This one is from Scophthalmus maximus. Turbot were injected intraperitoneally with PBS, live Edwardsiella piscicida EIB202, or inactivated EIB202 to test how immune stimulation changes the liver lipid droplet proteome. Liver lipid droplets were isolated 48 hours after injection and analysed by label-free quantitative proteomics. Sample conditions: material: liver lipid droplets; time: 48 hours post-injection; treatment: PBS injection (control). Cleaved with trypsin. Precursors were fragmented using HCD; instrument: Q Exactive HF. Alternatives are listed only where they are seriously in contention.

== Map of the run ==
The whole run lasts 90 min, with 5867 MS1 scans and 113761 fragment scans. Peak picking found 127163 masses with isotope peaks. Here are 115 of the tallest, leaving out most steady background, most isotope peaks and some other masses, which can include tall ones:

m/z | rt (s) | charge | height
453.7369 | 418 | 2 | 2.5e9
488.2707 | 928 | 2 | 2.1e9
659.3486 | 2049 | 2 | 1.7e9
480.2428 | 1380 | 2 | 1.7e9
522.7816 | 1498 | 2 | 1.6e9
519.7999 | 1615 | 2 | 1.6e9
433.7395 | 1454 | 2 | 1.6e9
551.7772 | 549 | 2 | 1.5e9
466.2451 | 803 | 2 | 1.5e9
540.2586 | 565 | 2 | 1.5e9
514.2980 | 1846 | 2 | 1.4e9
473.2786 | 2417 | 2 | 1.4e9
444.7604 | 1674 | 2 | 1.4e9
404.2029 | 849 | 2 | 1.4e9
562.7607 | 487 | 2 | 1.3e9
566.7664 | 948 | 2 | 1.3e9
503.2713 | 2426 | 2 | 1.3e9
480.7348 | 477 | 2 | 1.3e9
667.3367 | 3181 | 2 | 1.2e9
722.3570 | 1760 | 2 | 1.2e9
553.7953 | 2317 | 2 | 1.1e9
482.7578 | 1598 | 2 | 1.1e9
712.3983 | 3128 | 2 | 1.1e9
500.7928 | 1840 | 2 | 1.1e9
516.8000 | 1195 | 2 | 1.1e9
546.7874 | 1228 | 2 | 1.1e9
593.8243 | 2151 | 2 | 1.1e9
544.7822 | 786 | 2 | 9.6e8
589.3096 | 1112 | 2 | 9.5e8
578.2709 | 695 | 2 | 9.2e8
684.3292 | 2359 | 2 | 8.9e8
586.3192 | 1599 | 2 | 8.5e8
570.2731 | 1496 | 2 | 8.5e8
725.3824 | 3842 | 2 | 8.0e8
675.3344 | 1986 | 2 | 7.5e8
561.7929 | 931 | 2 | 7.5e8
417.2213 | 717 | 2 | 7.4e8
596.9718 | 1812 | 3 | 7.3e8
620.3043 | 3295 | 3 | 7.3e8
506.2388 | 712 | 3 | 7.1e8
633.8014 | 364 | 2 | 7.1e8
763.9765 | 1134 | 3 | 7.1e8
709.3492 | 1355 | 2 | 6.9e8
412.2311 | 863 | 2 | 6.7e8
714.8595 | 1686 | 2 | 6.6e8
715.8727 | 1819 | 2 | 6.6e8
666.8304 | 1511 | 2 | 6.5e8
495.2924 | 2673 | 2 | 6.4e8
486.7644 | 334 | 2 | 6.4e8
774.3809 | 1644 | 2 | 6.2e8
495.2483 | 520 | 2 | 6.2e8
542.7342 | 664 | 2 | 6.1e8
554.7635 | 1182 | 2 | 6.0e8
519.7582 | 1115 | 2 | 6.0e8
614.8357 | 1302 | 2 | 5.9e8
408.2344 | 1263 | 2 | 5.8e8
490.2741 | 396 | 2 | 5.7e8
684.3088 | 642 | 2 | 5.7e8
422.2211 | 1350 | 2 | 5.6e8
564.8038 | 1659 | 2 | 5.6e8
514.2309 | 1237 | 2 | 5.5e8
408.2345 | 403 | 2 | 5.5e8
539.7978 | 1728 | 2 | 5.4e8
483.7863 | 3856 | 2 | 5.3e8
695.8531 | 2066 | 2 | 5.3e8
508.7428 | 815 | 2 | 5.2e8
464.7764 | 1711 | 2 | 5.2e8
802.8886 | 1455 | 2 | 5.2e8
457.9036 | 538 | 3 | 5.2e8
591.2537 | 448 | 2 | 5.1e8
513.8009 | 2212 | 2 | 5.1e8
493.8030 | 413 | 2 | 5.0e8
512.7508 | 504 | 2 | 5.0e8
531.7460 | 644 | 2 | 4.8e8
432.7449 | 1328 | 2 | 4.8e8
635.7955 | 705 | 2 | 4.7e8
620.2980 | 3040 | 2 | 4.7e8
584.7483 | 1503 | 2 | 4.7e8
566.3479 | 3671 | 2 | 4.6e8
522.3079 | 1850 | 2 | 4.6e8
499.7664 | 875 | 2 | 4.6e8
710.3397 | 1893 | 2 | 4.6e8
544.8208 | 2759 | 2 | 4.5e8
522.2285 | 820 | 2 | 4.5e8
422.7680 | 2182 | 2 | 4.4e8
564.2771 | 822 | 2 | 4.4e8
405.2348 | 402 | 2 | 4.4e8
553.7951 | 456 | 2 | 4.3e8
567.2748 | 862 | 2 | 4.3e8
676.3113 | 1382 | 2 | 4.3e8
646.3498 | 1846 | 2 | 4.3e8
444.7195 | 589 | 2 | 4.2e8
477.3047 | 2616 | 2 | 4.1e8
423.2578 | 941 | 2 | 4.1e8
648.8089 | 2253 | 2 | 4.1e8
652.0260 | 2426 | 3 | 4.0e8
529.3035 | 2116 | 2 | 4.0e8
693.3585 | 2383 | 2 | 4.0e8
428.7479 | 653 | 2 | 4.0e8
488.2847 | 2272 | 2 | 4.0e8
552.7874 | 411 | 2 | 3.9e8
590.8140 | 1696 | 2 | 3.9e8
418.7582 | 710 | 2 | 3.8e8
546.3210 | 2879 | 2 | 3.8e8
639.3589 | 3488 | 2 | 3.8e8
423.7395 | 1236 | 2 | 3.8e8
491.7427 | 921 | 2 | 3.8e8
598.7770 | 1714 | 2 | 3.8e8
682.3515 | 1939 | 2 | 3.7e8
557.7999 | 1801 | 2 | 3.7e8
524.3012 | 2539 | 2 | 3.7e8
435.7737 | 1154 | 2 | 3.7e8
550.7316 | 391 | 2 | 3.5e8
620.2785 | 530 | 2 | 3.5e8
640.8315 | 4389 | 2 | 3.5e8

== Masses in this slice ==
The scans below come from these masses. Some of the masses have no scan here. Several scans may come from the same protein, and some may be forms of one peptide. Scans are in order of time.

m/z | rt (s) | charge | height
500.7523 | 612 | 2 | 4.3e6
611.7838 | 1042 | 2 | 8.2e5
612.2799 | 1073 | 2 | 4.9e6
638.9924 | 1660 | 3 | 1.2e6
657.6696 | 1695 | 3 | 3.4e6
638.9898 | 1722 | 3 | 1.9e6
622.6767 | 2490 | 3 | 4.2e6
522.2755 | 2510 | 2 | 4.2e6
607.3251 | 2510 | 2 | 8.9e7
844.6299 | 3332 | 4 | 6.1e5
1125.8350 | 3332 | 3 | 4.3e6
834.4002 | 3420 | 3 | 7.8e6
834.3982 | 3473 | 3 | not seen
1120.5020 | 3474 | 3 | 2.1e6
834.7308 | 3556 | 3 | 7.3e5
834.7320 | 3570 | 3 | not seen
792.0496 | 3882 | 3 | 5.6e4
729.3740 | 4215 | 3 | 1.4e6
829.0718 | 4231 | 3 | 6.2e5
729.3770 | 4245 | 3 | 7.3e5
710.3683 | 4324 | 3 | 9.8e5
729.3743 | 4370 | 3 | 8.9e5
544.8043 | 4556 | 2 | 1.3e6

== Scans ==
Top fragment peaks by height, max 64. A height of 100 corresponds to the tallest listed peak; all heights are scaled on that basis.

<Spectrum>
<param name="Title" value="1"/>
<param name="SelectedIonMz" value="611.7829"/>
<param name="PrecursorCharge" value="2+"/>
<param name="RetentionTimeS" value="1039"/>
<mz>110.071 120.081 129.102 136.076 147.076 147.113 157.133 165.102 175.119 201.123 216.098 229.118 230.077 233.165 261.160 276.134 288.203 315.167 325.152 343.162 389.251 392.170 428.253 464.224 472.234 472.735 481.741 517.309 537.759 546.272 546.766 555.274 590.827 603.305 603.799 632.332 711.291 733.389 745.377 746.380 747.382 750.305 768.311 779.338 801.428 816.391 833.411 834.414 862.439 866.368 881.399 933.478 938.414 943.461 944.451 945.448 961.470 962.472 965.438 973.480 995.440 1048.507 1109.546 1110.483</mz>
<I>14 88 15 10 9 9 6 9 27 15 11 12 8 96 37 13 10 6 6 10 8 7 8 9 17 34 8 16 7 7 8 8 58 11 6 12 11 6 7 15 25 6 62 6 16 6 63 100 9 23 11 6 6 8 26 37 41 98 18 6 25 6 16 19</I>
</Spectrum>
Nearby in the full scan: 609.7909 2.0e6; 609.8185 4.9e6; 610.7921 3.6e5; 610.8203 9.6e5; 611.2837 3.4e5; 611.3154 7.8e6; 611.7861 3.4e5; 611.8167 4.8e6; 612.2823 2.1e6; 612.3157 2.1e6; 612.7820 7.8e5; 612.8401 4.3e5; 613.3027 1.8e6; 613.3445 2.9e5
Assignments:
y(1) 175.119
b(4)-NH3 325.152
y(3) 392.170
y(6) 711.291
y(7)-H2O 750.305
y(7) 768.311
y(8) 881.399
y(9) 938.414
y(10) 995.440
Candidate: LNGGLGTSMGC(+57.02)R
Reliability: highly likely, 90%
Probable co-eluting peptide: LFQSNDQTLR, 2+, precursor 611.32. Ions: b(2) 261.160, y(2) 288.203, y(3) 389.251, y(4) 517.309, y(5) 632.332, y(6) 746.380, y(7) 833.411, y(8) 961.470

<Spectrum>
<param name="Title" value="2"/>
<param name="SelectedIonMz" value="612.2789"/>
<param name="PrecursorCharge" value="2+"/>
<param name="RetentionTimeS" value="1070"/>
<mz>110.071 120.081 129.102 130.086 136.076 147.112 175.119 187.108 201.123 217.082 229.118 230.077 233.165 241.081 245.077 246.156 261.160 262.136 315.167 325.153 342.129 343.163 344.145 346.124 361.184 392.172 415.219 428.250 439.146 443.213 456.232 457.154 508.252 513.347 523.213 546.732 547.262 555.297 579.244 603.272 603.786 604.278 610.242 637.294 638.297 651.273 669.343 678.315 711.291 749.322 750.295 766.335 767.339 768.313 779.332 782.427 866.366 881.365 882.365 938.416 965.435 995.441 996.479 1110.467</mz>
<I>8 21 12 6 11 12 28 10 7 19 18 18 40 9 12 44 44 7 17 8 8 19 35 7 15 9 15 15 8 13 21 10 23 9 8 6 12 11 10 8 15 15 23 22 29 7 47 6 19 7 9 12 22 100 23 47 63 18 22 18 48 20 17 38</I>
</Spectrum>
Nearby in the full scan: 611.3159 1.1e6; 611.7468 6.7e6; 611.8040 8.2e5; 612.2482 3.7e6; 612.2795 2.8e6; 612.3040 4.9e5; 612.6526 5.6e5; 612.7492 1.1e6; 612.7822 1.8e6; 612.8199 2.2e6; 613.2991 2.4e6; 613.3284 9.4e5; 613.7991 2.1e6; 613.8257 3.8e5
Compared with scan 1, this peptide measures about 0.99 Da heavier. Shared peaks include scan 1's y(1), y(3), y(6), y(7), y(9) and y(10).
Assignments:
y(1) 175.119
a(2) 201.123
b(2) 229.118
internal N(+0.98)GG 230.077
a(4) 315.167
b(4)-H2O 325.153
b(4) 343.163
y(3) 392.172
y(4) 523.213
y(11)-H2O^2 546.732
p-H2O^2 603.272
y(5) 610.242
y(6) 711.291
y(7)-H2O 750.295
y(7) 768.313
y(9) 938.416
y(10) 995.441
y(11) 1110.467
Candidate: LN(+0.98)GGLGTSMGC(+57.02)R
Reliability: almost certain, 99%

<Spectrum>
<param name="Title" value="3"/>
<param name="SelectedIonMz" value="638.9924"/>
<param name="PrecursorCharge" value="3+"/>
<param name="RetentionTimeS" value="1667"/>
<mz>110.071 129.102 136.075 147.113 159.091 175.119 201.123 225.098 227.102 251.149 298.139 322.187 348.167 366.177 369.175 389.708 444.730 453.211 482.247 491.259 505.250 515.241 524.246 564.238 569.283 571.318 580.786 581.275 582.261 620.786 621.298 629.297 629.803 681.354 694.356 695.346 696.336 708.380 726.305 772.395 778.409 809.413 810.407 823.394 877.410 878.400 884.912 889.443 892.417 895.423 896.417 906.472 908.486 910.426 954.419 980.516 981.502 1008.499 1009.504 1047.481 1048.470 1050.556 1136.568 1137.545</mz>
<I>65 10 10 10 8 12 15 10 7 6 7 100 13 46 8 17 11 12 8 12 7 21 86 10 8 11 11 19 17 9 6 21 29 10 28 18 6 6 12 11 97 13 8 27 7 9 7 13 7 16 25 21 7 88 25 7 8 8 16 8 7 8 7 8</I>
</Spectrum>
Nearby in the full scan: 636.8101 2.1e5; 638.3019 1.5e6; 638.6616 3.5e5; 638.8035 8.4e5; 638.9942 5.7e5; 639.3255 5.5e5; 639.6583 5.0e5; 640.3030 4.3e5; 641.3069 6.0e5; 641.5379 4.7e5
Assignments:
immonium Y 136.075
y(1) 175.119
a(2) 201.123
y(6)^2 389.708
y(7)-H2O^2 444.730
b(9)^2 505.250
b(10)^2 569.283
y(5) 681.354
b(6) 694.356
y(6) 778.409
b(8)-H2O 878.400
y(7)-NH3 889.443
y(15)-H2O^2 892.417
b(8) 896.417
y(7) 906.472
a(9) 981.502
b(9) 1009.504
b(10) 1137.545
Candidate: IN(+0.98)RPPDDSIQPYETIR
Reliability: more likely than not, 80%

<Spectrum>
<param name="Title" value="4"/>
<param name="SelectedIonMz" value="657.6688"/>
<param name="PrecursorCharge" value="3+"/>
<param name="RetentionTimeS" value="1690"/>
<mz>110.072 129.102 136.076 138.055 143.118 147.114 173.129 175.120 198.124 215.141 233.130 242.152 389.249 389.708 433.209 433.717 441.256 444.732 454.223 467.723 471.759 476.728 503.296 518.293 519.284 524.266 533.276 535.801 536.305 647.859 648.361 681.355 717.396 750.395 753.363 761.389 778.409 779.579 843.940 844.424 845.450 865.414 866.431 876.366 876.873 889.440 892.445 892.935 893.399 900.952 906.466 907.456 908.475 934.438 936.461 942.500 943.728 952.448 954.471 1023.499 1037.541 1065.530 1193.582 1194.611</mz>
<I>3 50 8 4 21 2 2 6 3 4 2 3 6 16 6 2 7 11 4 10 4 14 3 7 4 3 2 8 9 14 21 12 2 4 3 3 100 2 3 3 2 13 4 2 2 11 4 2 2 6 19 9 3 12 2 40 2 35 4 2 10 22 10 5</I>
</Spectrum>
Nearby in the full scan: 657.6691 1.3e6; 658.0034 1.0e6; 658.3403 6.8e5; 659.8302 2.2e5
Assignments:
immonium Y 136.076
a(1) 143.118
y(1) 175.120
internal TI 215.141
internal IQ 242.152
y(3) 389.249
y(6)^2 389.708
b(7)^2 433.209
b(3) 441.256
y(7)-H2O^2 444.732
b(8)-H2O^2 467.723
b(8)^2 476.728
y(4) 518.293
b(9)-H2O^2 524.266
b(9)^2 533.276
y(5) 681.355
b(6) 750.395
y(6)-NH3 761.389
y(6) 778.409
b(7) 865.414
y(7)-NH3 889.440
y(15)-NH3^2 892.445
y(15)^2 900.952
y(7) 906.466
b(8)-H2O 934.438
b(8) 952.448
a(9) 1037.541
b(9) 1065.530
b(10) 1193.582
Candidate: (+57.02)-INRPPDDSIQPYETIR
Reliability: more likely than not, 80%

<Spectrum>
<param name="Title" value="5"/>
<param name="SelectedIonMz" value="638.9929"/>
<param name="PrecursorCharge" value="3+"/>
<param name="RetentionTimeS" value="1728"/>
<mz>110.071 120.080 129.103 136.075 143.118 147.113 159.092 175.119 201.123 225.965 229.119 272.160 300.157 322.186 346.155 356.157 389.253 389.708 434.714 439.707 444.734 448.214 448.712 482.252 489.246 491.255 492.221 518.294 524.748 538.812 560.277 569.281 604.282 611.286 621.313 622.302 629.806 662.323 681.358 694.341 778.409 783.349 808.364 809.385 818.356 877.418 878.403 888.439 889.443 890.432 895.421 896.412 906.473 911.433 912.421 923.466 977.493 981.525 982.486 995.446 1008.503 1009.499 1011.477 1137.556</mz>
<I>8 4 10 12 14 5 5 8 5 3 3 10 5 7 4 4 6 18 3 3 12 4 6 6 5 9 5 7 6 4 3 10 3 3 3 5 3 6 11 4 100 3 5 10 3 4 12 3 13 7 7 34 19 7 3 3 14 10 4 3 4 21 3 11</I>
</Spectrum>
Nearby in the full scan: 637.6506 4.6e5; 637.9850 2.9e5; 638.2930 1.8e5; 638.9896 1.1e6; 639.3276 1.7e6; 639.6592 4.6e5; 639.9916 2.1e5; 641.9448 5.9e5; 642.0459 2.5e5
Assignments:
immonium Y 136.075
y(1) 175.119
a(2) 201.123
b(2) 229.119
y(3) 389.253
y(6)^2 389.708
b(8)-H2O^2 439.707
y(7)-H2O^2 444.734
b(8)^2 448.712
y(4) 518.294
b(10)-H2O^2 560.277
b(10)^2 569.281
y(5) 681.358
b(6) 694.341
y(6) 778.409
b(7) 809.385
b(8)-H2O 878.403
y(7)-NH3 889.443
b(8) 896.412
y(7) 906.473
b(9) 1009.499
b(10) 1137.556
Candidate: IN(+0.98)RPPDDSIQPYETIR
Reliability: highly likely, 95%

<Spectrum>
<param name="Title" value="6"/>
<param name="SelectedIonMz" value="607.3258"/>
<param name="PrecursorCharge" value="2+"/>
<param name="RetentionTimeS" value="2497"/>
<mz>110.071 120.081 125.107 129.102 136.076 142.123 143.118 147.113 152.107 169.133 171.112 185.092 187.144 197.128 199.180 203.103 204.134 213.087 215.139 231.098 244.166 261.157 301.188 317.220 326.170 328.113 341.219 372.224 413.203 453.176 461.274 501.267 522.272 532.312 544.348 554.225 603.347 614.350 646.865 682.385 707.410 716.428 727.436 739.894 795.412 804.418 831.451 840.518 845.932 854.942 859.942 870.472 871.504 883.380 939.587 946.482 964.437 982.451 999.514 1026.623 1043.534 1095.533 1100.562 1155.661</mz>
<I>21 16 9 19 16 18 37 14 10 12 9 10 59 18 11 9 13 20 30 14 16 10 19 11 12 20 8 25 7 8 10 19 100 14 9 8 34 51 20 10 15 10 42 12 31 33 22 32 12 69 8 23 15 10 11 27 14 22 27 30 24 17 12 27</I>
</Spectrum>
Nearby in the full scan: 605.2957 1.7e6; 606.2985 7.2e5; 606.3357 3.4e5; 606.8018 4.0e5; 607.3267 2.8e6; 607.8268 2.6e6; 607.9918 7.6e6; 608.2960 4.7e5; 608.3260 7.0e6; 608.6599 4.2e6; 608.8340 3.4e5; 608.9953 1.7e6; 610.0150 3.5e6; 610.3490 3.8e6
Assignments:
y(1)-H2O 129.102
a(2) 143.118
y(1) 147.113
b(2) 171.112
y(2) 261.157
internal LPD 326.170
internal PDD 328.113
y(4) 461.274
y(10)^2 522.272
y(5) 532.312
y(6) 603.347
y(7) 716.428
y(8) 831.451
y(9) 946.482
y(10) 1043.534
Candidate: GLPDDIAASLNK
Reliability: almost certain, 99%
Probable co-eluting peptide: LTEDAHESVLLLEAGPK, 3+, precursor 607.99. Ions: b(2) 215.139, y(2) 244.166, y(3) 301.188, y(4) 372.224, y(5) 501.267, y(6) 614.350, y(7) 727.436, y(8) 840.518, b(8) 883.380, y(9) 939.587, b(9) 982.451, y(10) 1026.623, b(10) 1095.533, y(11) 1155.661

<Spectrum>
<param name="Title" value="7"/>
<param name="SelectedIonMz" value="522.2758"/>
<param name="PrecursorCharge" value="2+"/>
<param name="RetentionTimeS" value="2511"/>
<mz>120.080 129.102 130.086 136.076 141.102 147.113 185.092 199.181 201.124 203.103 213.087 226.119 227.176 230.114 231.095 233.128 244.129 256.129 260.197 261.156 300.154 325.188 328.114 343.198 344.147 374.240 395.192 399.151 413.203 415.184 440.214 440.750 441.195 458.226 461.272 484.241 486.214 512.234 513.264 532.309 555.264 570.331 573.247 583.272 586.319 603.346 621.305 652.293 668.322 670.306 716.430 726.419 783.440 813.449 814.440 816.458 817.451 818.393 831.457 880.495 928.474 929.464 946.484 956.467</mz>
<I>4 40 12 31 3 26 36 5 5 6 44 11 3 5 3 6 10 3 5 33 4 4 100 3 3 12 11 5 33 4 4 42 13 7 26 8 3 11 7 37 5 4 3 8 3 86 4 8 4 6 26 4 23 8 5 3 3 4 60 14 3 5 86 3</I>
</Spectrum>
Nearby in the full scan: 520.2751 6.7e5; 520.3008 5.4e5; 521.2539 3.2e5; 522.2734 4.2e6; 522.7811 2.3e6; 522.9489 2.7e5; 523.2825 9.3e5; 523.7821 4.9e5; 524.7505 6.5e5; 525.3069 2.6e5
Compared with scan 6, the neutral mass is about 170.10 Da lighter. The two peak together, so the shorter may have broken off the longer in the ion source. The peaks in common include scan 6's y(1), y(2), y(4), y(5), y(6), y(7), y(8) and y(9).
Assignments:
y(1)-H2O 129.102
y(1)-NH3 130.086
y(1) 147.113
a(2) 185.092
internal SL 201.124
b(2) 213.087
internal AAS 230.114
y(2)-NH3 244.129
y(2) 261.156
internal DIA 300.154
b(3) 328.114
internal IAAS 343.198
internal DDI 344.147
y(3) 374.240
a(4) 413.203
internal DDIA 415.184
b(4) 441.195
y(4) 461.272
a(5) 484.241
b(5) 512.234
p-H2O^2 513.264
y(5) 532.309
b(6) 583.272
y(6)-NH3 586.319
y(6) 603.346
b(7)-H2O 652.293
b(7) 670.306
y(7) 716.430
y(8)-H2O 813.449
y(8) 831.457
y(9)-H2O 928.474
y(9)-NH3 929.464
y(9) 946.484
Candidate: PDDIAASLNK
Reliability: highly likely, 90%

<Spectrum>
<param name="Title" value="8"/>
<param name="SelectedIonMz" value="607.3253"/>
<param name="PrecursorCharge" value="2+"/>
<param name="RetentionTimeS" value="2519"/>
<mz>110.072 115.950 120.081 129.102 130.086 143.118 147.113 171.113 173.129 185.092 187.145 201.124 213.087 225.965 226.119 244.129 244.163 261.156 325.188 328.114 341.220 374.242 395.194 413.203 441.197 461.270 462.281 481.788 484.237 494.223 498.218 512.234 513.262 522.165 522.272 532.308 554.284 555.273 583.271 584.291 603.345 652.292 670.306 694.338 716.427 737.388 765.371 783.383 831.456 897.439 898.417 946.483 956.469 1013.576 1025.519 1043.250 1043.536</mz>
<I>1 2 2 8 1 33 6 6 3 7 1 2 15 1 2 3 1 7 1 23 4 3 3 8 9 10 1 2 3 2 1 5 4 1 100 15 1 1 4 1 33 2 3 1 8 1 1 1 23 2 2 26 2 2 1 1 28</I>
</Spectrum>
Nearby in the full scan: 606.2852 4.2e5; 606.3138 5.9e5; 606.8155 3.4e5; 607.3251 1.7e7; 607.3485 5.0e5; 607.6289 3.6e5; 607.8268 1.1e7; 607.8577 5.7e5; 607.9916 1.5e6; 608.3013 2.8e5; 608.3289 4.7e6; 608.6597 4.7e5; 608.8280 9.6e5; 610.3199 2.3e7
Same precursor as scan 6 and at about the same time. Recurring here: that scan's y(4), y(5), y(6), y(7), y(8), y(9), y(10) and y(10)^2.
Assignments:
y(1)-H2O 129.102
y(1)-NH3 130.086
a(2) 143.118
y(1) 147.113
b(2) 171.113
internal SL-CO 173.129
internal PD-CO 185.092
internal SL 201.124
internal PD 213.087
y(2)-NH3 244.129
y(2) 261.156
internal PDD 328.114
y(3) 374.242
internal LPDD 441.197
y(4) 461.270
b(5) 498.218
internal PDDIA 512.234
y(10)-H2O^2 513.262
y(10)^2 522.272
y(5) 532.308
internal PDDIAA 583.271
y(6) 603.345
y(7) 716.427
y(8) 831.456
y(9) 946.483
y(10)-H2O 1025.519
y(10) 1043.536
Candidate: GLPDDIAASLNK
Reliability: almost certain, 99%

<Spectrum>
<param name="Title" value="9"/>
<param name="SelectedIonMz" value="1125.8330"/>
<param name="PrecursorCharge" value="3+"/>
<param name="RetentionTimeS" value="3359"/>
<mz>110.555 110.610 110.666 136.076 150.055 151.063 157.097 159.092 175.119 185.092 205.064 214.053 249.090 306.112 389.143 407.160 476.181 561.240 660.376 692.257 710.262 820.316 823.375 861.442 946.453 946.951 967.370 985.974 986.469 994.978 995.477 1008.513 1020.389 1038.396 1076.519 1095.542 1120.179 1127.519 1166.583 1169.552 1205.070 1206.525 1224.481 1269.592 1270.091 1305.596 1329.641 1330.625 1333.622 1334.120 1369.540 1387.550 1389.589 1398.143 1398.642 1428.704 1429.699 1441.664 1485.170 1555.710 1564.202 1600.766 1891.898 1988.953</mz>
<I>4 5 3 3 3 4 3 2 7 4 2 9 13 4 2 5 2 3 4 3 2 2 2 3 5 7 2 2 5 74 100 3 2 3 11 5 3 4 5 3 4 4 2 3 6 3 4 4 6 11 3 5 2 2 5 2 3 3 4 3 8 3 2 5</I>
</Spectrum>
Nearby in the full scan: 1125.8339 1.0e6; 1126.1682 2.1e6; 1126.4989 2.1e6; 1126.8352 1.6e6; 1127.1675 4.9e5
Assignments:
immonium Y 136.076
immonium W 159.092
y(1) 175.119
b(2)-CH4SO 185.092
internal M(+15.99)G 205.064
b(2) 249.090
b(3) 306.112
b(4) 407.160
b(5)-H2O 476.181
internal PPGHGD 561.240
y(6) 660.376
b(7)-H2O 692.257
b(7) 710.262
b(9)-H2O 820.316
y(8) 861.442
y(18)^2 946.453
y(18)^2+i 946.951
b(10) 967.370
y(19)-H2O^2 985.974
y(19)-NH3^2 986.469
y(19)^2 994.978
y(19)^2+i 995.477
y(9) 1008.513
b(11)-H2O 1020.389
b(11) 1038.396
y(20)^2 1076.519
y(10) 1095.542
y(11) 1166.583
y(21)^2 1169.552
y(22)^2 1205.070
b(12) 1224.481
y(23)^2 1269.592
y(23)^2+i 1270.091
y(12) 1329.641
y(25)^2 1333.622
y(25)^2+i 1334.120
b(13)-H2O 1369.540
b(13) 1387.550
y(26)^2 1398.143
y(26)^2+i 1398.642
y(13) 1428.704
y(13)+i 1429.699
y(27)^2 1441.664
y(28)^2 1485.170
y(30)-NH3^2 1555.710
y(30)^2 1564.202
y(15) 1600.766
y(18) 1891.898
y(19) 1988.953
Candidate: TM(+15.99)GTSSEGAEAWYPPGHGDVYASFSNSGLLDR
Reliability: almost certain, 99%

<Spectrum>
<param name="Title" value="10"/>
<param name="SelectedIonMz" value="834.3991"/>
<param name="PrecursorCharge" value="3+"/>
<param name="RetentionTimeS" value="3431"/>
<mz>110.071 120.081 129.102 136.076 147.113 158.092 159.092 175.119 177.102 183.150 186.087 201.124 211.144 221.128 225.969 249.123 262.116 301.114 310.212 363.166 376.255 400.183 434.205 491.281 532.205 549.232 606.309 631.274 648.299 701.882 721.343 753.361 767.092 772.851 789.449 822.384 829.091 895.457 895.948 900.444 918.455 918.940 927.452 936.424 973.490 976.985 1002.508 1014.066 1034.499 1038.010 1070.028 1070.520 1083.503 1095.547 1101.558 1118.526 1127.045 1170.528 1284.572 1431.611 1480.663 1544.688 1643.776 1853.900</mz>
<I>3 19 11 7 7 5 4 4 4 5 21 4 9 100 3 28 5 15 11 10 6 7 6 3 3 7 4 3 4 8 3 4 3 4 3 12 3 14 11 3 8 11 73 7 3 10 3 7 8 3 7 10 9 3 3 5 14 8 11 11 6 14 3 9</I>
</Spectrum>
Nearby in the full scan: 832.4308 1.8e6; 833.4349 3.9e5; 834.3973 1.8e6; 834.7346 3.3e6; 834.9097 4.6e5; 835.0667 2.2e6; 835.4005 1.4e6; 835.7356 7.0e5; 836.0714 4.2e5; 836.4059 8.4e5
Assignments:
immonium F 120.081
y(1)-H2O 129.102
y(1) 147.113
internal NA-CO 158.092
internal PL-CO 183.150
internal NA 186.087
internal PL 211.144
a(2) 221.128
b(2) 249.123
internal NAD 301.114
internal VPL 310.212
b(3) 363.166
y(3) 376.255
internal NADV 400.183
b(4) 434.205
y(4) 491.281
b(5)-NH3 532.205
b(5) 549.232
y(5) 606.309
b(6)-NH3 631.274
b(6) 648.299
y(6) 721.343
y(13)^2 772.851
y(7) 822.384
y(16)-CH4SO^2 895.457
y(16)-H2O^2 918.455
y(16)-NH3^2 918.940
y(16)^2 927.452
y(8) 936.424
y(17)^2 976.985
y(18)^2 1034.499
y(19)^2 1070.028
y(9) 1083.503
y(20)-NH3^2 1118.526
y(20)^2 1127.045
y(10) 1170.528
y(11) 1284.572
y(12) 1431.611
y(13) 1544.688
y(14) 1643.776
y(16) 1853.900
Candidate: TFNADVPLVLM(+15.99)NSFNTDDDTKK
Reliability: almost certain, 99%

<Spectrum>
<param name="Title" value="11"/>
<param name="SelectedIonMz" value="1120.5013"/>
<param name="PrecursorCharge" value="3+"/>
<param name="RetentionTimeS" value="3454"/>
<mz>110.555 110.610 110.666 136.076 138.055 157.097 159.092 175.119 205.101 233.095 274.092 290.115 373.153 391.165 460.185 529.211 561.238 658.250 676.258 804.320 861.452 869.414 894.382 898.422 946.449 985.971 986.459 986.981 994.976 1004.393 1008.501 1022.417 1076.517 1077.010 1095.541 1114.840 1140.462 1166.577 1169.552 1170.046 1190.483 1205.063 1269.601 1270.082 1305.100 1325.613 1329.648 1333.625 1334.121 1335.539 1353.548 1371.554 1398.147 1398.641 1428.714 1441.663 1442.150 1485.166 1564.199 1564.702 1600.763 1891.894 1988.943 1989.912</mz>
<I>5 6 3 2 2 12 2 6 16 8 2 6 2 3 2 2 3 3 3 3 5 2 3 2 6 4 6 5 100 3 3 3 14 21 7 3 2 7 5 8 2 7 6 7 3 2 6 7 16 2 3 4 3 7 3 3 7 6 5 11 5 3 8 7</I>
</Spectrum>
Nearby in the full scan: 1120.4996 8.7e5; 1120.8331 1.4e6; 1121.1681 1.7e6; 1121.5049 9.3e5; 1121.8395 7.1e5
Relative to scan 9, the neutral mass is about 16.00 Da lighter. The peaks in common include scan 9's y(21)^2, y(22)^2, y(23)^2, y(25)^2, y(26)^2, y(27)^2, y(28)^2 and y(30)^2. Moved by the same mass: scan 9's b(2) to 233.095, b(3) to 290.115, b(4) to 391.165, b(11) to 1022.417, b(13) to 1371.554.
Assignments:
immonium Y 136.076
immonium W 159.092
y(1) 175.119
a(2) 205.101
b(2) 233.095
b(3) 290.115
b(4)-H2O 373.153
b(4) 391.165
b(5)-H2O 460.185
internal PPGHGD 561.238
b(7)-H2O 676.258
b(9)-H2O 804.320
y(8) 861.452
y(16)^2 869.414
y(18)^2 946.449
y(19)-H2O^2 985.971
y(19)-NH3^2 986.459
y(19)^2 994.976
b(11)-H2O 1004.393
y(9) 1008.501
b(11) 1022.417
y(20)^2 1076.517
y(20)^2+i 1077.010
y(10) 1095.541
p-NH3^3 1114.840
y(11) 1166.577
y(21)^2 1169.552
y(21)^2+i 1170.046
b(12)-H2O 1190.483
y(22)^2 1205.063
y(23)^2 1269.601
y(24)^2 1305.100
y(12) 1329.648
y(25)^2 1333.625
y(25)^2+i 1334.121
b(13)-H2O 1353.548
b(13) 1371.554
y(26)^2 1398.147
y(26)^2+i 1398.641
y(13) 1428.714
y(27)^2 1441.663
y(28)^2 1485.166
y(30)^2 1564.199
y(30)^2+i 1564.702
y(15) 1600.763
y(18) 1891.894
y(19) 1988.943
Candidate: TMGTSSEGAEAWYPPGHGDVYASFSNSGLLDR
Reliability: almost certain, 99%

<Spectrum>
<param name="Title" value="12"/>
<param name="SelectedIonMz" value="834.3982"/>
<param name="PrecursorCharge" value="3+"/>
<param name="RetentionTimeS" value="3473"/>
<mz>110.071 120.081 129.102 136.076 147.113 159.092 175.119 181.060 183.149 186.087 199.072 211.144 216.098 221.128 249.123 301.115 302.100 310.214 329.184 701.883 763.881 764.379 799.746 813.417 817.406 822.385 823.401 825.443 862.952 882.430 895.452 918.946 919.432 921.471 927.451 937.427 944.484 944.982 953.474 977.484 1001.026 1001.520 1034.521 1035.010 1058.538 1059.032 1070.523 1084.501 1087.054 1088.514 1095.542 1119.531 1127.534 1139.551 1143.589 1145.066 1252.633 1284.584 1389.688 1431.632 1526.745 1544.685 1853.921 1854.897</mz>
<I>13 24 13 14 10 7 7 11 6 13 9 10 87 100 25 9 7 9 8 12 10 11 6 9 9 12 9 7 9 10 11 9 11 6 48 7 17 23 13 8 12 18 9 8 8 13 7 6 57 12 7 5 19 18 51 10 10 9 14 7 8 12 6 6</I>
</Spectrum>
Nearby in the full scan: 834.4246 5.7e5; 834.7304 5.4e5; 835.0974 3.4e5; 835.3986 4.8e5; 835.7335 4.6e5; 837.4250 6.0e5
Same precursor as scan 10. Recurring here: scan 10's b(2), y(1), y(7), y(11), y(12), y(13), y(16) and y(16)^2.
Assignments:
immonium F 120.081
y(1)-H2O 129.102
y(1) 147.113
a(2) 221.128
b(2) 249.123
internal NAD 301.115
internal VPL 310.214
y(7) 822.385
y(16)-CH4SO^2 895.452
y(16)-NH3^2 918.946
y(16)^2 927.451
y(11) 1284.584
y(12) 1431.632
y(13) 1544.685
y(16) 1853.921
Candidate: TFNADVPLVLM(+15.99)NSFNTDDDTKK
Reliability: highly likely, 90%

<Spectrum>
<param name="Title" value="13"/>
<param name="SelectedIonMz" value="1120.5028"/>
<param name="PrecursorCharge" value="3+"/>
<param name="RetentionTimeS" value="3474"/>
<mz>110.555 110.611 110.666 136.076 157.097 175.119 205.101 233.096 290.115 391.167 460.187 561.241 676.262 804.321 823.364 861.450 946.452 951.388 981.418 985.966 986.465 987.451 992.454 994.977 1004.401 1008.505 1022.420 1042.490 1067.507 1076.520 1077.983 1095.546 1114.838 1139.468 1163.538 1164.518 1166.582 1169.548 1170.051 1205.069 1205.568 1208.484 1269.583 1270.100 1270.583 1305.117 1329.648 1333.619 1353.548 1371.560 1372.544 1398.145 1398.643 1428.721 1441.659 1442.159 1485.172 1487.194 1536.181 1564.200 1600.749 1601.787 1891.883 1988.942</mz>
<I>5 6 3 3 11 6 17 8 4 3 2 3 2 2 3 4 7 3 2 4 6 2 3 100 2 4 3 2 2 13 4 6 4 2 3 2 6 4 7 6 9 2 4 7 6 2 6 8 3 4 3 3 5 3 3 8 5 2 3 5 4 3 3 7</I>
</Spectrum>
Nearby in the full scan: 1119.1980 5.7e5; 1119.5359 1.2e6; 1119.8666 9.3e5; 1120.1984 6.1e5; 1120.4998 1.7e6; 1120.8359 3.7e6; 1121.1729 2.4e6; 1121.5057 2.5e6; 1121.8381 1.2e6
Same precursor as scan 11 and at about the same time. Shared peaks include that scan's y(22)^2, y(23)^2, y(24)^2, y(25)^2, y(26)^2, y(27)^2, y(28)^2 and y(30)^2.
Assignments:
immonium Y 136.076
y(1) 175.119
a(2) 205.101
b(2) 233.096
b(3) 290.115
b(4) 391.167
b(5)-H2O 460.187
internal PPGHGD 561.241
b(7)-H2O 676.262
b(9)-H2O 804.321
y(8) 861.450
y(18)^2 946.452
b(10) 951.388
y(19)-H2O^2 985.966
y(19)-NH3^2 986.465
y(19)^2 994.977
b(11)-H2O 1004.401
y(9) 1008.505
b(11) 1022.420
y(20)-H2O^2 1067.507
y(20)^2 1076.520
y(10) 1095.546
p-NH3^3 1114.838
y(11) 1166.582
y(21)^2 1169.548
y(21)^2+i 1170.051
y(22)^2 1205.069
y(22)^2+i 1205.568
b(12) 1208.484
y(23)^2 1269.583
y(24)^2 1305.117
y(12) 1329.648
y(25)^2 1333.619
b(13)-H2O 1353.548
b(13) 1371.560
y(26)^2 1398.145
y(26)^2+i 1398.643
y(13) 1428.721
y(27)^2 1441.659
y(27)^2+i 1442.159
y(28)^2 1485.172
y(30)^2 1564.200
y(15) 1600.749
y(18) 1891.883
y(19) 1988.942
Candidate: TMGTSSEGAEAWYPPGHGDVYASFSNSGLLDR
Reliability: almost certain, 99%

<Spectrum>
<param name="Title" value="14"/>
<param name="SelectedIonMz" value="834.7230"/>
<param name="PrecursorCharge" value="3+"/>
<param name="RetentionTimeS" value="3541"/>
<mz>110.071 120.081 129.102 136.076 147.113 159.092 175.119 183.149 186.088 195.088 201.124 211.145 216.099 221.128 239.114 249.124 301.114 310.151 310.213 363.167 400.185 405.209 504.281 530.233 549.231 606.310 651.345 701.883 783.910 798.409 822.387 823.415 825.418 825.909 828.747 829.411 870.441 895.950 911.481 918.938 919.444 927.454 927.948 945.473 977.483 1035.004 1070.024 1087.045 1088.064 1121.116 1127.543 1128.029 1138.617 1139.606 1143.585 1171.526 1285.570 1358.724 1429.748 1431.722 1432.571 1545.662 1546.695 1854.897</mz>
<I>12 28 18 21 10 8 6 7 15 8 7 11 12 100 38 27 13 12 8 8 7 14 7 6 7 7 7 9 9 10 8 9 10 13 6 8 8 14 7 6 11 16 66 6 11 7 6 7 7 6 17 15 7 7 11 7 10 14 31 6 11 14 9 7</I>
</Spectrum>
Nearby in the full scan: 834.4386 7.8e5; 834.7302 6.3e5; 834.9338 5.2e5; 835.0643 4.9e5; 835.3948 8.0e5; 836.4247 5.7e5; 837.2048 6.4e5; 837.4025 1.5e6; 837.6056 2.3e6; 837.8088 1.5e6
Against scan 10, the neutral mass is about 0.97 Da heavier. Shared peaks include that scan's b(2), b(3), b(5), y(1), y(5) and y(7). Shifted by that mass: that scan's y(10) to 1171.526, y(11) to 1285.570, y(12) to 1432.571, y(13) to 1545.662, y(16) to 1854.897.
Assignments:
immonium F 120.081
y(1)-H2O 129.102
y(1) 147.113
internal PL-CO 183.149
internal NA 186.088
internal PL 211.145
a(2) 221.128
b(2) 249.124
internal NAD 301.114
internal VPL 310.213
b(3) 363.167
internal NADV 400.185
b(5) 549.231
y(5) 606.310
y(7) 822.387
y(16)-CH4SO^2 895.950
y(16)-H2O^2 918.938
y(16)-NH3^2 919.444
y(16)^2 927.948
y(17)^2 977.483
y(18)^2 1035.004
y(20)^2 1127.543
y(10) 1171.526
y(11) 1285.570
y(12) 1432.571
y(13) 1545.662
y(16) 1854.897
Candidate: TFNADVPLVLM(+15.99)NSFN(+0.98)TDDDTKK
Reliability: more likely than not, 75%
Close rivals: TFNADVPLVLM(+15.99)N(+0.98)SFNTDDDTKK (less likely, 10%)
The doubt is over which residue is modified.

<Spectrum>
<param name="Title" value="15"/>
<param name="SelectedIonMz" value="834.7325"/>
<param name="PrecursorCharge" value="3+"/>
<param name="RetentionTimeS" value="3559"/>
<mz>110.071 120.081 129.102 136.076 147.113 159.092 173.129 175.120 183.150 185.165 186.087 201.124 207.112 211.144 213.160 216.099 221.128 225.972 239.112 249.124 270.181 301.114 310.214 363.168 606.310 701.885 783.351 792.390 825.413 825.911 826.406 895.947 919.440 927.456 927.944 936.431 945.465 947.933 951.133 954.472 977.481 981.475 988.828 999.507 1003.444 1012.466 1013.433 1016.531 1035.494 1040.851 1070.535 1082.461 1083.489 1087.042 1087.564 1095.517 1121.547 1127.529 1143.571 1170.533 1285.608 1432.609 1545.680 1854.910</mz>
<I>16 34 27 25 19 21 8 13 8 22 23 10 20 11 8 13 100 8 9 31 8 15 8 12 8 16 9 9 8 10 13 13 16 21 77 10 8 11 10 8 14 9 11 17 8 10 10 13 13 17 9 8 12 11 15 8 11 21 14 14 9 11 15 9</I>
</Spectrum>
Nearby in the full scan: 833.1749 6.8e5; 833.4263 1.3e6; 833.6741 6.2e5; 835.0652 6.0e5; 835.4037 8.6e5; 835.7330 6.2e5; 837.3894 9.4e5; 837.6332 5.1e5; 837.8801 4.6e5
Against scan 10, the neutral mass is about 1.00 Da heavier. Shared peaks include that scan's b(2), b(3), y(1), y(5), y(8), y(9) and y(10). Moved by the same mass, divided by the ion's charge: that scan's y(12) to 1432.609, y(13) to 1545.680, y(16) to 1854.910, y(16)^2 to 927.944, y(17)^2 to 977.481.
Assignments:
immonium F 120.081
y(1)-H2O 129.102
y(1) 147.113
internal PL-CO 183.150
internal LV-CO 185.165
internal NA 186.087
internal PL 211.144
internal LV 213.160
internal NT 216.099
a(2) 221.128
b(2) 249.124
internal NAD 301.114
internal VPL 310.214
b(3) 363.168
y(5) 606.310
y(16)-CH4SO^2 895.947
y(16)-NH3^2 919.440
y(16)^2 927.944
y(8) 936.431
y(17)^2 977.481
y(9) 1083.489
y(20)^2 1127.529
y(10) 1170.533
y(12) 1432.609
y(13) 1545.680
y(16) 1854.910
Candidate: TFNADVPLVLM(+15.99)N(+0.98)SFNTDDDTKK
Reliability: almost certain, 98%

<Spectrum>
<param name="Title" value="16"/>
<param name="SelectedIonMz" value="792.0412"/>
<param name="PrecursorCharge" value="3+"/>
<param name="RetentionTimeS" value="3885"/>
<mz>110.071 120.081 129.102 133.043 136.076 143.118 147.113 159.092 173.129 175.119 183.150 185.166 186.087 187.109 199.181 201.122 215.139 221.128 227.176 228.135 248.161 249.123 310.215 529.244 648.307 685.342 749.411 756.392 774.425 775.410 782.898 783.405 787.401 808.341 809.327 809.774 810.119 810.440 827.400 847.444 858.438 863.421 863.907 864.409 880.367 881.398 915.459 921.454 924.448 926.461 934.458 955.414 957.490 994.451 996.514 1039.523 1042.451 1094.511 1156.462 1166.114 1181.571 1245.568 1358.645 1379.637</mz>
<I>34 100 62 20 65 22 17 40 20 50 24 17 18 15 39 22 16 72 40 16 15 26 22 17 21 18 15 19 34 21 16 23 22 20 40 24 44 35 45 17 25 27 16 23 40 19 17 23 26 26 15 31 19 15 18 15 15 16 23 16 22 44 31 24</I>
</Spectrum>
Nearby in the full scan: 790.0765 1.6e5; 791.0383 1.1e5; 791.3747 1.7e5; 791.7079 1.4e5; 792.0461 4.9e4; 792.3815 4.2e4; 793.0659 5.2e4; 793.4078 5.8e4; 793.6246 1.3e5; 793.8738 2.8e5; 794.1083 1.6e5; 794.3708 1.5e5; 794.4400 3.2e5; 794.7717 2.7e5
Assignments:
immonium F 120.081
y(1)-H2O 129.102
y(1) 147.113
a(2) 221.128
y(2) 248.161
b(2) 249.123
internal VPL 310.215
b(6) 648.307
y(7) 808.341
b(8) 858.438
y(8) 955.414
b(9) 957.490
y(9) 1042.451
y(10) 1156.462
Candidate: TFNADVPLVLM(+15.99)NSFNTDDDTK isolated at M+1
Reliability: almost certain, 98%

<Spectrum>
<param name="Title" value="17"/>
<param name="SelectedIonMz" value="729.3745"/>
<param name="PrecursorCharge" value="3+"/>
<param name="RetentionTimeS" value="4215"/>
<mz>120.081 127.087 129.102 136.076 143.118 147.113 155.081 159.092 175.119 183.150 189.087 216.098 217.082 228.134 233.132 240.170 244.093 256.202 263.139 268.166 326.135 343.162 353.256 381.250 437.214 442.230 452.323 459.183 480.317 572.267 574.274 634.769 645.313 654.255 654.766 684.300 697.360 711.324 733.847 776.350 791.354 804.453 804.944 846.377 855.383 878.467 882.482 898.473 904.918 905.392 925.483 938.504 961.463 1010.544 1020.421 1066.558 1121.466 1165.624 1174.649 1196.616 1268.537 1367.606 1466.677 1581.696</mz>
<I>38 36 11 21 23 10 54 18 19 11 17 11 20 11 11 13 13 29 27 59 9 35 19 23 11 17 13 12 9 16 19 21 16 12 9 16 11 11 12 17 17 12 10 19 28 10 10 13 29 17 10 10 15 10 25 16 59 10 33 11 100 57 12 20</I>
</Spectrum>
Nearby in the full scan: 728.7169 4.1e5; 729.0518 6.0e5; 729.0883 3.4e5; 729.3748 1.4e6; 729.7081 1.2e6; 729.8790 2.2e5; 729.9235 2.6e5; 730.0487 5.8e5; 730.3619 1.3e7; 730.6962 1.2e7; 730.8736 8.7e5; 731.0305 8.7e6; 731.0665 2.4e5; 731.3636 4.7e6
Assignments:
immonium F 120.081
y(1)-H2O 129.102
y(1) 147.113
a(2) 189.087
b(2) 217.082
y(5) 697.360
y(13)^2 804.453
y(7) 938.504
y(8) 1066.558
y(9) 1165.624
Candidate: SENTFLDLTVQQIEH(+57.02)LNK
Reliability: less likely, 35%
Close rivals: SENTFLDLTVQQIE(+57.02)HLNK (less likely, 5%)
The doubt is over which residue is modified.

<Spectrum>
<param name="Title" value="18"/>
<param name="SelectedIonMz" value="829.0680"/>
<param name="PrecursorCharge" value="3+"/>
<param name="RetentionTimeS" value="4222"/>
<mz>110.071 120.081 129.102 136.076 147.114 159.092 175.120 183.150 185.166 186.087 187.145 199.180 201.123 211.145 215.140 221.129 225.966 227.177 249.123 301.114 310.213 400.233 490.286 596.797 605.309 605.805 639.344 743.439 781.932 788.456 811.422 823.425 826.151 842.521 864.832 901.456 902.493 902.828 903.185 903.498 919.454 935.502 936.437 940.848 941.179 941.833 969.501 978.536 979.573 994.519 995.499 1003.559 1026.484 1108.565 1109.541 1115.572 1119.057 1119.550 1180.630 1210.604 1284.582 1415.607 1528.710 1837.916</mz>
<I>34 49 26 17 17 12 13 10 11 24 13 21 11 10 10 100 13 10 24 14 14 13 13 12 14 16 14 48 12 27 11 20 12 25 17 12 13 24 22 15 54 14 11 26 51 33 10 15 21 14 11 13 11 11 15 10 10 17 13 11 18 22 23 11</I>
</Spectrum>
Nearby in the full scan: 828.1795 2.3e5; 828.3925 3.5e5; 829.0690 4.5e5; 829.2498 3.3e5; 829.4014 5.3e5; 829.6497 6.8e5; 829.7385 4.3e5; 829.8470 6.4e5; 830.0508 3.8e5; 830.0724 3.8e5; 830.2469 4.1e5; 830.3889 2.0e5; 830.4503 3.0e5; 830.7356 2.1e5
Against scan 12, the neutral mass is about 15.99 Da lighter. Shared peaks include that scan's b(2), y(1) and y(11). Shifted by that mass, divided by the ion's charge: scan 12's y(13) to 1528.710, y(16) to 1837.916, y(16)^2 to 919.454.
Assignments:
immonium F 120.081
y(1)-H2O 129.102
y(1) 147.114
a(2) 221.129
b(2) 249.123
internal NAD 301.114
internal VPL 310.213
y(16)^2 919.454
y(8) 936.437
y(18)^2 1026.484
y(20)^2 1119.057
y(20)^2+i 1119.550
y(11) 1284.582
y(12) 1415.607
y(13) 1528.710
y(16) 1837.916
Candidate: TFNADVPLVLMNSFNTDDDTKK
Reliability: highly likely, 90%

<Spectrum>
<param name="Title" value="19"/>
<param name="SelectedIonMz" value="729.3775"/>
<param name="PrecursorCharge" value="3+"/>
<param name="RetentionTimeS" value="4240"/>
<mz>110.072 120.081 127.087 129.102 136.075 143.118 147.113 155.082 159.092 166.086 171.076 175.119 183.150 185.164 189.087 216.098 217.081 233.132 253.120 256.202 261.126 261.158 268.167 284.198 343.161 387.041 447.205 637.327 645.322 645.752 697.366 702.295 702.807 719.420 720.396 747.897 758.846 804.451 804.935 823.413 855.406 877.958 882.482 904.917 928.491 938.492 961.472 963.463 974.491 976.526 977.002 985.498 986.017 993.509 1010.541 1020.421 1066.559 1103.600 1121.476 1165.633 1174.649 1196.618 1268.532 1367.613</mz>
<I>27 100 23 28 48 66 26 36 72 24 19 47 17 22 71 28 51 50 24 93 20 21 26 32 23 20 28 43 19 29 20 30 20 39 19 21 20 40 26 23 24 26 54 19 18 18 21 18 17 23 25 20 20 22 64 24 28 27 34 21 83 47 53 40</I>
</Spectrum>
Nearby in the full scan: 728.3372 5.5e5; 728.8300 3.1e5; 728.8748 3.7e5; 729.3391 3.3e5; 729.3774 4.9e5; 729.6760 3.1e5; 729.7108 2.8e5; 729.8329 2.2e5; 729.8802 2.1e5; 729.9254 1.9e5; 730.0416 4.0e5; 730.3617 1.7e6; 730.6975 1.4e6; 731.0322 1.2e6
Assignments:
immonium H 110.072
immonium F 120.081
y(1)-H2O 129.102
y(1) 147.113
a(2) 189.087
b(2) 217.081
y(2) 261.158
y(5) 697.366
y(12)^2 747.897
y(13)^2 804.451
y(15)^2 928.491
y(7) 938.492
y(16)-H2O^2 976.526
y(16)-NH3^2 977.002
y(8) 1066.559
y(9) 1165.633
Candidate: SENTFLDLTVQQIEH(+57.02)LNK
Reliability: more likely than not, 65%
Close rivals: SENTFLDLTVQQIE(+57.02)HLNK (less likely, 10%)
The doubt is over which residue is modified.

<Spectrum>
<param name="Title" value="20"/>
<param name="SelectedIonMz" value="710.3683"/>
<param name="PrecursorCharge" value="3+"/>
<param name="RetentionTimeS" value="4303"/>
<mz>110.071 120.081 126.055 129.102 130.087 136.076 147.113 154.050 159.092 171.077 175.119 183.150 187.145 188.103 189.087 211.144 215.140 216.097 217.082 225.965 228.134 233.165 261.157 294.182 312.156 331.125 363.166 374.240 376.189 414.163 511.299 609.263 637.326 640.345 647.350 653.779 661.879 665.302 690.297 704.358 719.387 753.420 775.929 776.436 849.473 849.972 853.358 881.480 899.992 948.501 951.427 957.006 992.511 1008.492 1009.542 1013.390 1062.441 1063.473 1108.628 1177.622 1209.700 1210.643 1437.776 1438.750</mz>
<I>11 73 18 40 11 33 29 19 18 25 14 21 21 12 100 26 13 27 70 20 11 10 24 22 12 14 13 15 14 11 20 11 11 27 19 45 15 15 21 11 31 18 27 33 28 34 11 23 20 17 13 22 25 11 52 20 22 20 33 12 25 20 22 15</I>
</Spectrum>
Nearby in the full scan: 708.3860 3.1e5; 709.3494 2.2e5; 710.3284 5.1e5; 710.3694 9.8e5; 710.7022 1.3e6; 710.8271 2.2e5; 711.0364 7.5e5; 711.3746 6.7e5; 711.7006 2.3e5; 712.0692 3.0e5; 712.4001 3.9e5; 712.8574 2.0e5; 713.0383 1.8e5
Assignments:
immonium H 110.071
immonium F 120.081
y(1)-H2O 129.102
y(1)-NH3 130.087
y(1) 147.113
internal LT-CO 187.145
internal NT-CO 188.103
a(2) 189.087
internal LT 215.140
internal NT 216.097
b(2) 217.082
internal VQ 228.134
y(2) 261.157
y(5)-NH3^2 312.156
b(3) 331.125
internal NTF 363.166
y(3) 374.240
internal FLD 376.189
b(4)-H2O 414.163
y(4) 511.299
y(5) 640.345
y(11)^2 661.879
p-H2O^3 704.358
y(12)^2 719.387
y(6) 753.420
y(13)^2 775.929
y(13)^2+i 776.436
y(14)^2 849.473
y(14)^2+i 849.972
y(7) 881.480
y(15)^2 899.992
y(16)-NH3^2 948.501
y(16)^2 957.006
y(8)-NH3 992.511
y(8) 1009.542
y(9) 1108.628
y(12) 1437.776
Candidate: SENTFLDLTVQQIEHLNK
Reliability: almost certain, 99%

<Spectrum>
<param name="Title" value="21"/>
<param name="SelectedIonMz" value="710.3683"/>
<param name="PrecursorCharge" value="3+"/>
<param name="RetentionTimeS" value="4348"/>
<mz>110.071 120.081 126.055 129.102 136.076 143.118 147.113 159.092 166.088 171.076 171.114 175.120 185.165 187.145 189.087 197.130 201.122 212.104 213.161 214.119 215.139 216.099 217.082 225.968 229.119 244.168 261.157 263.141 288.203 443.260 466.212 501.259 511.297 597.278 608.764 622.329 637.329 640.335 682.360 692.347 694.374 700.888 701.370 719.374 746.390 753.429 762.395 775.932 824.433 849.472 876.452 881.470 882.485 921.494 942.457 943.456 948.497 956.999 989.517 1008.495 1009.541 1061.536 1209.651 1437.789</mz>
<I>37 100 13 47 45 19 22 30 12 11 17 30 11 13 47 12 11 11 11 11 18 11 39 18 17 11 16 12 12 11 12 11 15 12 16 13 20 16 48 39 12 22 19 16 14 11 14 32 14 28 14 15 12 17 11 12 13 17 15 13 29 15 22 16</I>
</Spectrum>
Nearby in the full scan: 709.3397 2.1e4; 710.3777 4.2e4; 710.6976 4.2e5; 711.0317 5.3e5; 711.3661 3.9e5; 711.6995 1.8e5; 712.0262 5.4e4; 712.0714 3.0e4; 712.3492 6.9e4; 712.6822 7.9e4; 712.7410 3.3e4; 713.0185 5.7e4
The same precursor as scan 20. Recurring here: that scan's y(5), y(6), y(7), y(8), y(12), y(13)^2, y(14)^2 and y(16)^2.
Assignments:
immonium H 110.071
immonium F 120.081
y(1)-H2O 129.102
y(1) 147.113
a(2) 189.087
b(2) 217.082
y(2) 261.157
y(4) 511.297
y(5)-H2O 622.329
y(5) 640.335
y(6) 753.429
y(13)^2 775.932
y(14)^2 849.472
y(7) 881.470
y(16)-NH3^2 948.497
y(16)^2 956.999
y(8) 1009.541
y(10) 1209.651
y(12) 1437.789
Candidate: SENTFLDLTVQQIEHLNK
Reliability: almost certain, 99%

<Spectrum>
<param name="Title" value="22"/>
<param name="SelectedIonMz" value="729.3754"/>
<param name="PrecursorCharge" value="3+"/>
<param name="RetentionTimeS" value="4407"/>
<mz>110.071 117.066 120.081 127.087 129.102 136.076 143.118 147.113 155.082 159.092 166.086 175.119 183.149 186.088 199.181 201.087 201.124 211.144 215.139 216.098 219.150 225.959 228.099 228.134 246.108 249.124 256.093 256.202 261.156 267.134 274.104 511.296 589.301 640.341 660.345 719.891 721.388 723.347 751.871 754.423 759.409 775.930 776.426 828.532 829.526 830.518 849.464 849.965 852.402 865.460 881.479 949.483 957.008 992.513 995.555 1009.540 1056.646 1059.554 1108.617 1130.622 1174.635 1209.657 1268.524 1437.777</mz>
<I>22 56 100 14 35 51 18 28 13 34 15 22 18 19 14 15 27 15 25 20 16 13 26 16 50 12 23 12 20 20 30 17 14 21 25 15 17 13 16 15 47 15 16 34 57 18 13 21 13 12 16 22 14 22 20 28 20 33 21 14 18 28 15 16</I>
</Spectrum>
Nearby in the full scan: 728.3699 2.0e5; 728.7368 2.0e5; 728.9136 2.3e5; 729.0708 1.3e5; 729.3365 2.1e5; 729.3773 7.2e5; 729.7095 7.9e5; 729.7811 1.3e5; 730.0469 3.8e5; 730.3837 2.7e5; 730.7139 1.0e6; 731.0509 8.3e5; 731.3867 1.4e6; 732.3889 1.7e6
Against scan 20, this peptide measures about 57.02 Da heavier. Recurring here: scan 20's y(5), y(7), y(8), y(9), y(12), y(13)^2, y(14)^2 and y(16)^2. Moved by the same mass: scan 20's b(2) to 274.104.
Assignments:
immonium H 110.071
a(1) 117.066
immonium F 120.081
y(1)-H2O 129.102
y(1) 147.113
a(2) 246.108
b(2)-H2O 256.093
y(2) 261.156
b(2) 274.104
y(4) 511.296
y(5) 640.341
y(13)^2 775.930
y(13)^2+i 776.426
y(14)^2 849.464
y(14)^2+i 849.965
y(7) 881.479
y(16)^2 957.008
y(8)-NH3 992.513
y(8) 1009.540
y(9) 1108.617
y(10) 1209.657
y(12) 1437.777
Candidate: (+57.02)-SENTFLDLTVQQIEHLNK
Reliability: about even, 60%
Close rivals: SE(+57.02)NTFLDLTVQQIEHLNK (less likely, 10%)
The doubt is over which residue is modified.

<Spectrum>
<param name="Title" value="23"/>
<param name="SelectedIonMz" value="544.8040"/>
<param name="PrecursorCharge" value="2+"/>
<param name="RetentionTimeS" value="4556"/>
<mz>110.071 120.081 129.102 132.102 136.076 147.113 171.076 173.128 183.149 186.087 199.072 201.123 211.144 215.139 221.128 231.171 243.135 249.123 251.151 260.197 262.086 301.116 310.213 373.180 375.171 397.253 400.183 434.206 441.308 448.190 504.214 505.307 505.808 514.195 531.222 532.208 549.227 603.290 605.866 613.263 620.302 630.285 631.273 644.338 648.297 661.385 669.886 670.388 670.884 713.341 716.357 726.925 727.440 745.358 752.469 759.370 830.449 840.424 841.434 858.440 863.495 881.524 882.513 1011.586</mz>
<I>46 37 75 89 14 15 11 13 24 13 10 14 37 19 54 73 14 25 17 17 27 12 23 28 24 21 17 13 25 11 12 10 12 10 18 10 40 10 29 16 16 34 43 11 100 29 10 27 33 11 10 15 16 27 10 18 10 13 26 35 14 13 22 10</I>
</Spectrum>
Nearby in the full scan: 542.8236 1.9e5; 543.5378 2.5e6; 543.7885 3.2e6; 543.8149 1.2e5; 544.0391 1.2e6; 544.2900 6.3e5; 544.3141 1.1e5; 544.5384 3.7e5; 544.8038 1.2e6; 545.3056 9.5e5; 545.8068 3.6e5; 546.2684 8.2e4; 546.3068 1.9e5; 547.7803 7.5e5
Relative to scan 10, the neutral mass is about 1412.58 Da lighter. The peaks in common include that scan's b(2), b(4), b(5) and b(6). Moved by the same mass: scan 10's y(13) to 132.102 (y(1) here), y(16) to 441.308 (y(4) here).
Assignments:
immonium F 120.081
y(1) 132.102
internal PL-CO 183.149
internal NA 186.087
internal PL 211.144
a(2) 221.128
y(2) 231.171
b(2) 249.123
internal NAD 301.116
internal VPL 310.213
internal NADV 400.183
b(4) 434.206
y(4) 441.308
b(5)-H2O 531.222
b(5)-NH3 532.208
b(5) 549.227
a(6) 620.302
b(6)-H2O 630.285
b(6)-NH3 631.273
b(6) 648.297
b(7) 745.358
b(8)-H2O 840.424
b(8) 858.440
Candidate: TFNADVPLVL
Reliability: almost certain, 99%

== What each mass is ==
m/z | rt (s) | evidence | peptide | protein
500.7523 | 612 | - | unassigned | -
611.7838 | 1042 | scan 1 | LNGGLGTSMGC(+57.02)R | UTP--glucose-1-phosphate uridylyltransferase (A0A6A4SYH2)
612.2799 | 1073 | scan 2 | LN(+0.98)GGLGTSMGC(+57.02)R | UTP--glucose-1-phosphate uridylyltransferase (A0A6A4SYH2)
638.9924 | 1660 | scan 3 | IN(+0.98)RPPDDSIQPYETIR (uncertain) | UTP--glucose-1-phosphate uridylyltransferase (A0A6A4SYH2), if the peptide is right
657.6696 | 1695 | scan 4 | (+57.02)-INRPPDDSIQPYETIR (uncertain) | UTP--glucose-1-phosphate uridylyltransferase (A0A6A4SYH2), if the peptide is right
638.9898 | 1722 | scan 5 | IN(+0.98)RPPDDSIQPYETIR | UTP--glucose-1-phosphate uridylyltransferase (A0A6A4SYH2)
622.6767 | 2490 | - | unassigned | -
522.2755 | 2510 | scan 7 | PDDIAASLNK | UTP--glucose-1-phosphate uridylyltransferase (A0A6A4SYH2)
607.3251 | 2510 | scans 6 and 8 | GLPDDIAASLNK | UTP--glucose-1-phosphate uridylyltransferase (A0A6A4SYH2)
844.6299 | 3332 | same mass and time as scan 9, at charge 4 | TM(+15.99)GTSSEGAEAWYPPGHGDVYASFSNSGLLDR | UTP--glucose-1-phosphate uridylyltransferase (A0A6A4SYH2)
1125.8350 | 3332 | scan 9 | TM(+15.99)GTSSEGAEAWYPPGHGDVYASFSNSGLLDR | UTP--glucose-1-phosphate uridylyltransferase (A0A6A4SYH2)
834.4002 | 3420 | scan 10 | TFNADVPLVLM(+15.99)NSFNTDDDTKK | UTP--glucose-1-phosphate uridylyltransferase (A0A6A4SYH2)
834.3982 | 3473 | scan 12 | TFNADVPLVLM(+15.99)NSFNTDDDTKK | UTP--glucose-1-phosphate uridylyltransferase (A0A6A4SYH2)
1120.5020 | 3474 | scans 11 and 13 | TMGTSSEGAEAWYPPGHGDVYASFSNSGLLDR | UTP--glucose-1-phosphate uridylyltransferase (A0A6A4SYH2)
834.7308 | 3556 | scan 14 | TFNADVPLVLM(+15.99)NSFN(+0.98)TDDDTKK (site uncertain) | UTP--glucose-1-phosphate uridylyltransferase (A0A6A4SYH2)
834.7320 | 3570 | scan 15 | TFNADVPLVLM(+15.99)N(+0.98)SFNTDDDTKK | UTP--glucose-1-phosphate uridylyltransferase (A0A6A4SYH2)
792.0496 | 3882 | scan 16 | TFNADVPLVLM(+15.99)NSFNTDDDTK isolated at M+1 | UTP--glucose-1-phosphate uridylyltransferase (A0A6A4SYH2)
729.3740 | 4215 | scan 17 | SENTFLDLTVQQIEH(+57.02)LNK (only a guess) | UTP--glucose-1-phosphate uridylyltransferase (A0A6A4SYH2), if the peptide is right
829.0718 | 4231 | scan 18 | TFNADVPLVLMNSFNTDDDTKK | UTP--glucose-1-phosphate uridylyltransferase (A0A6A4SYH2)
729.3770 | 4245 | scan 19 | SENTFLDLTVQQIEH(+57.02)LNK (uncertain) | UTP--glucose-1-phosphate uridylyltransferase (A0A6A4SYH2), if the peptide is right
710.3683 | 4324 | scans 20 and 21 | SENTFLDLTVQQIEHLNK | UTP--glucose-1-phosphate uridylyltransferase (A0A6A4SYH2)
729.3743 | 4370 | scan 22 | (+57.02)-SENTFLDLTVQQIEHLNK (uncertain) | UTP--glucose-1-phosphate uridylyltransferase (A0A6A4SYH2), if the peptide is right
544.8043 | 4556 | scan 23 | TFNADVPLVL | UTP--glucose-1-phosphate uridylyltransferase (A0A6A4SYH2)

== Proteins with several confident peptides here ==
- Scans 1, 2, 5, 6, 7, 8, 9, 10, 11, 12, 13, 14, 15, 16, 18, 20, 21 and 23: 9 peptides of UTP--glucose-1-phosphate uridylyltransferase (F2P81_009764, A0A6A4SYH2). These scans cover residues 147-162, 165-176, 182-193, 203-242 and 276-307 of its 577 residues. Scans 3, 4, 17, 19 and 22 may belong here too.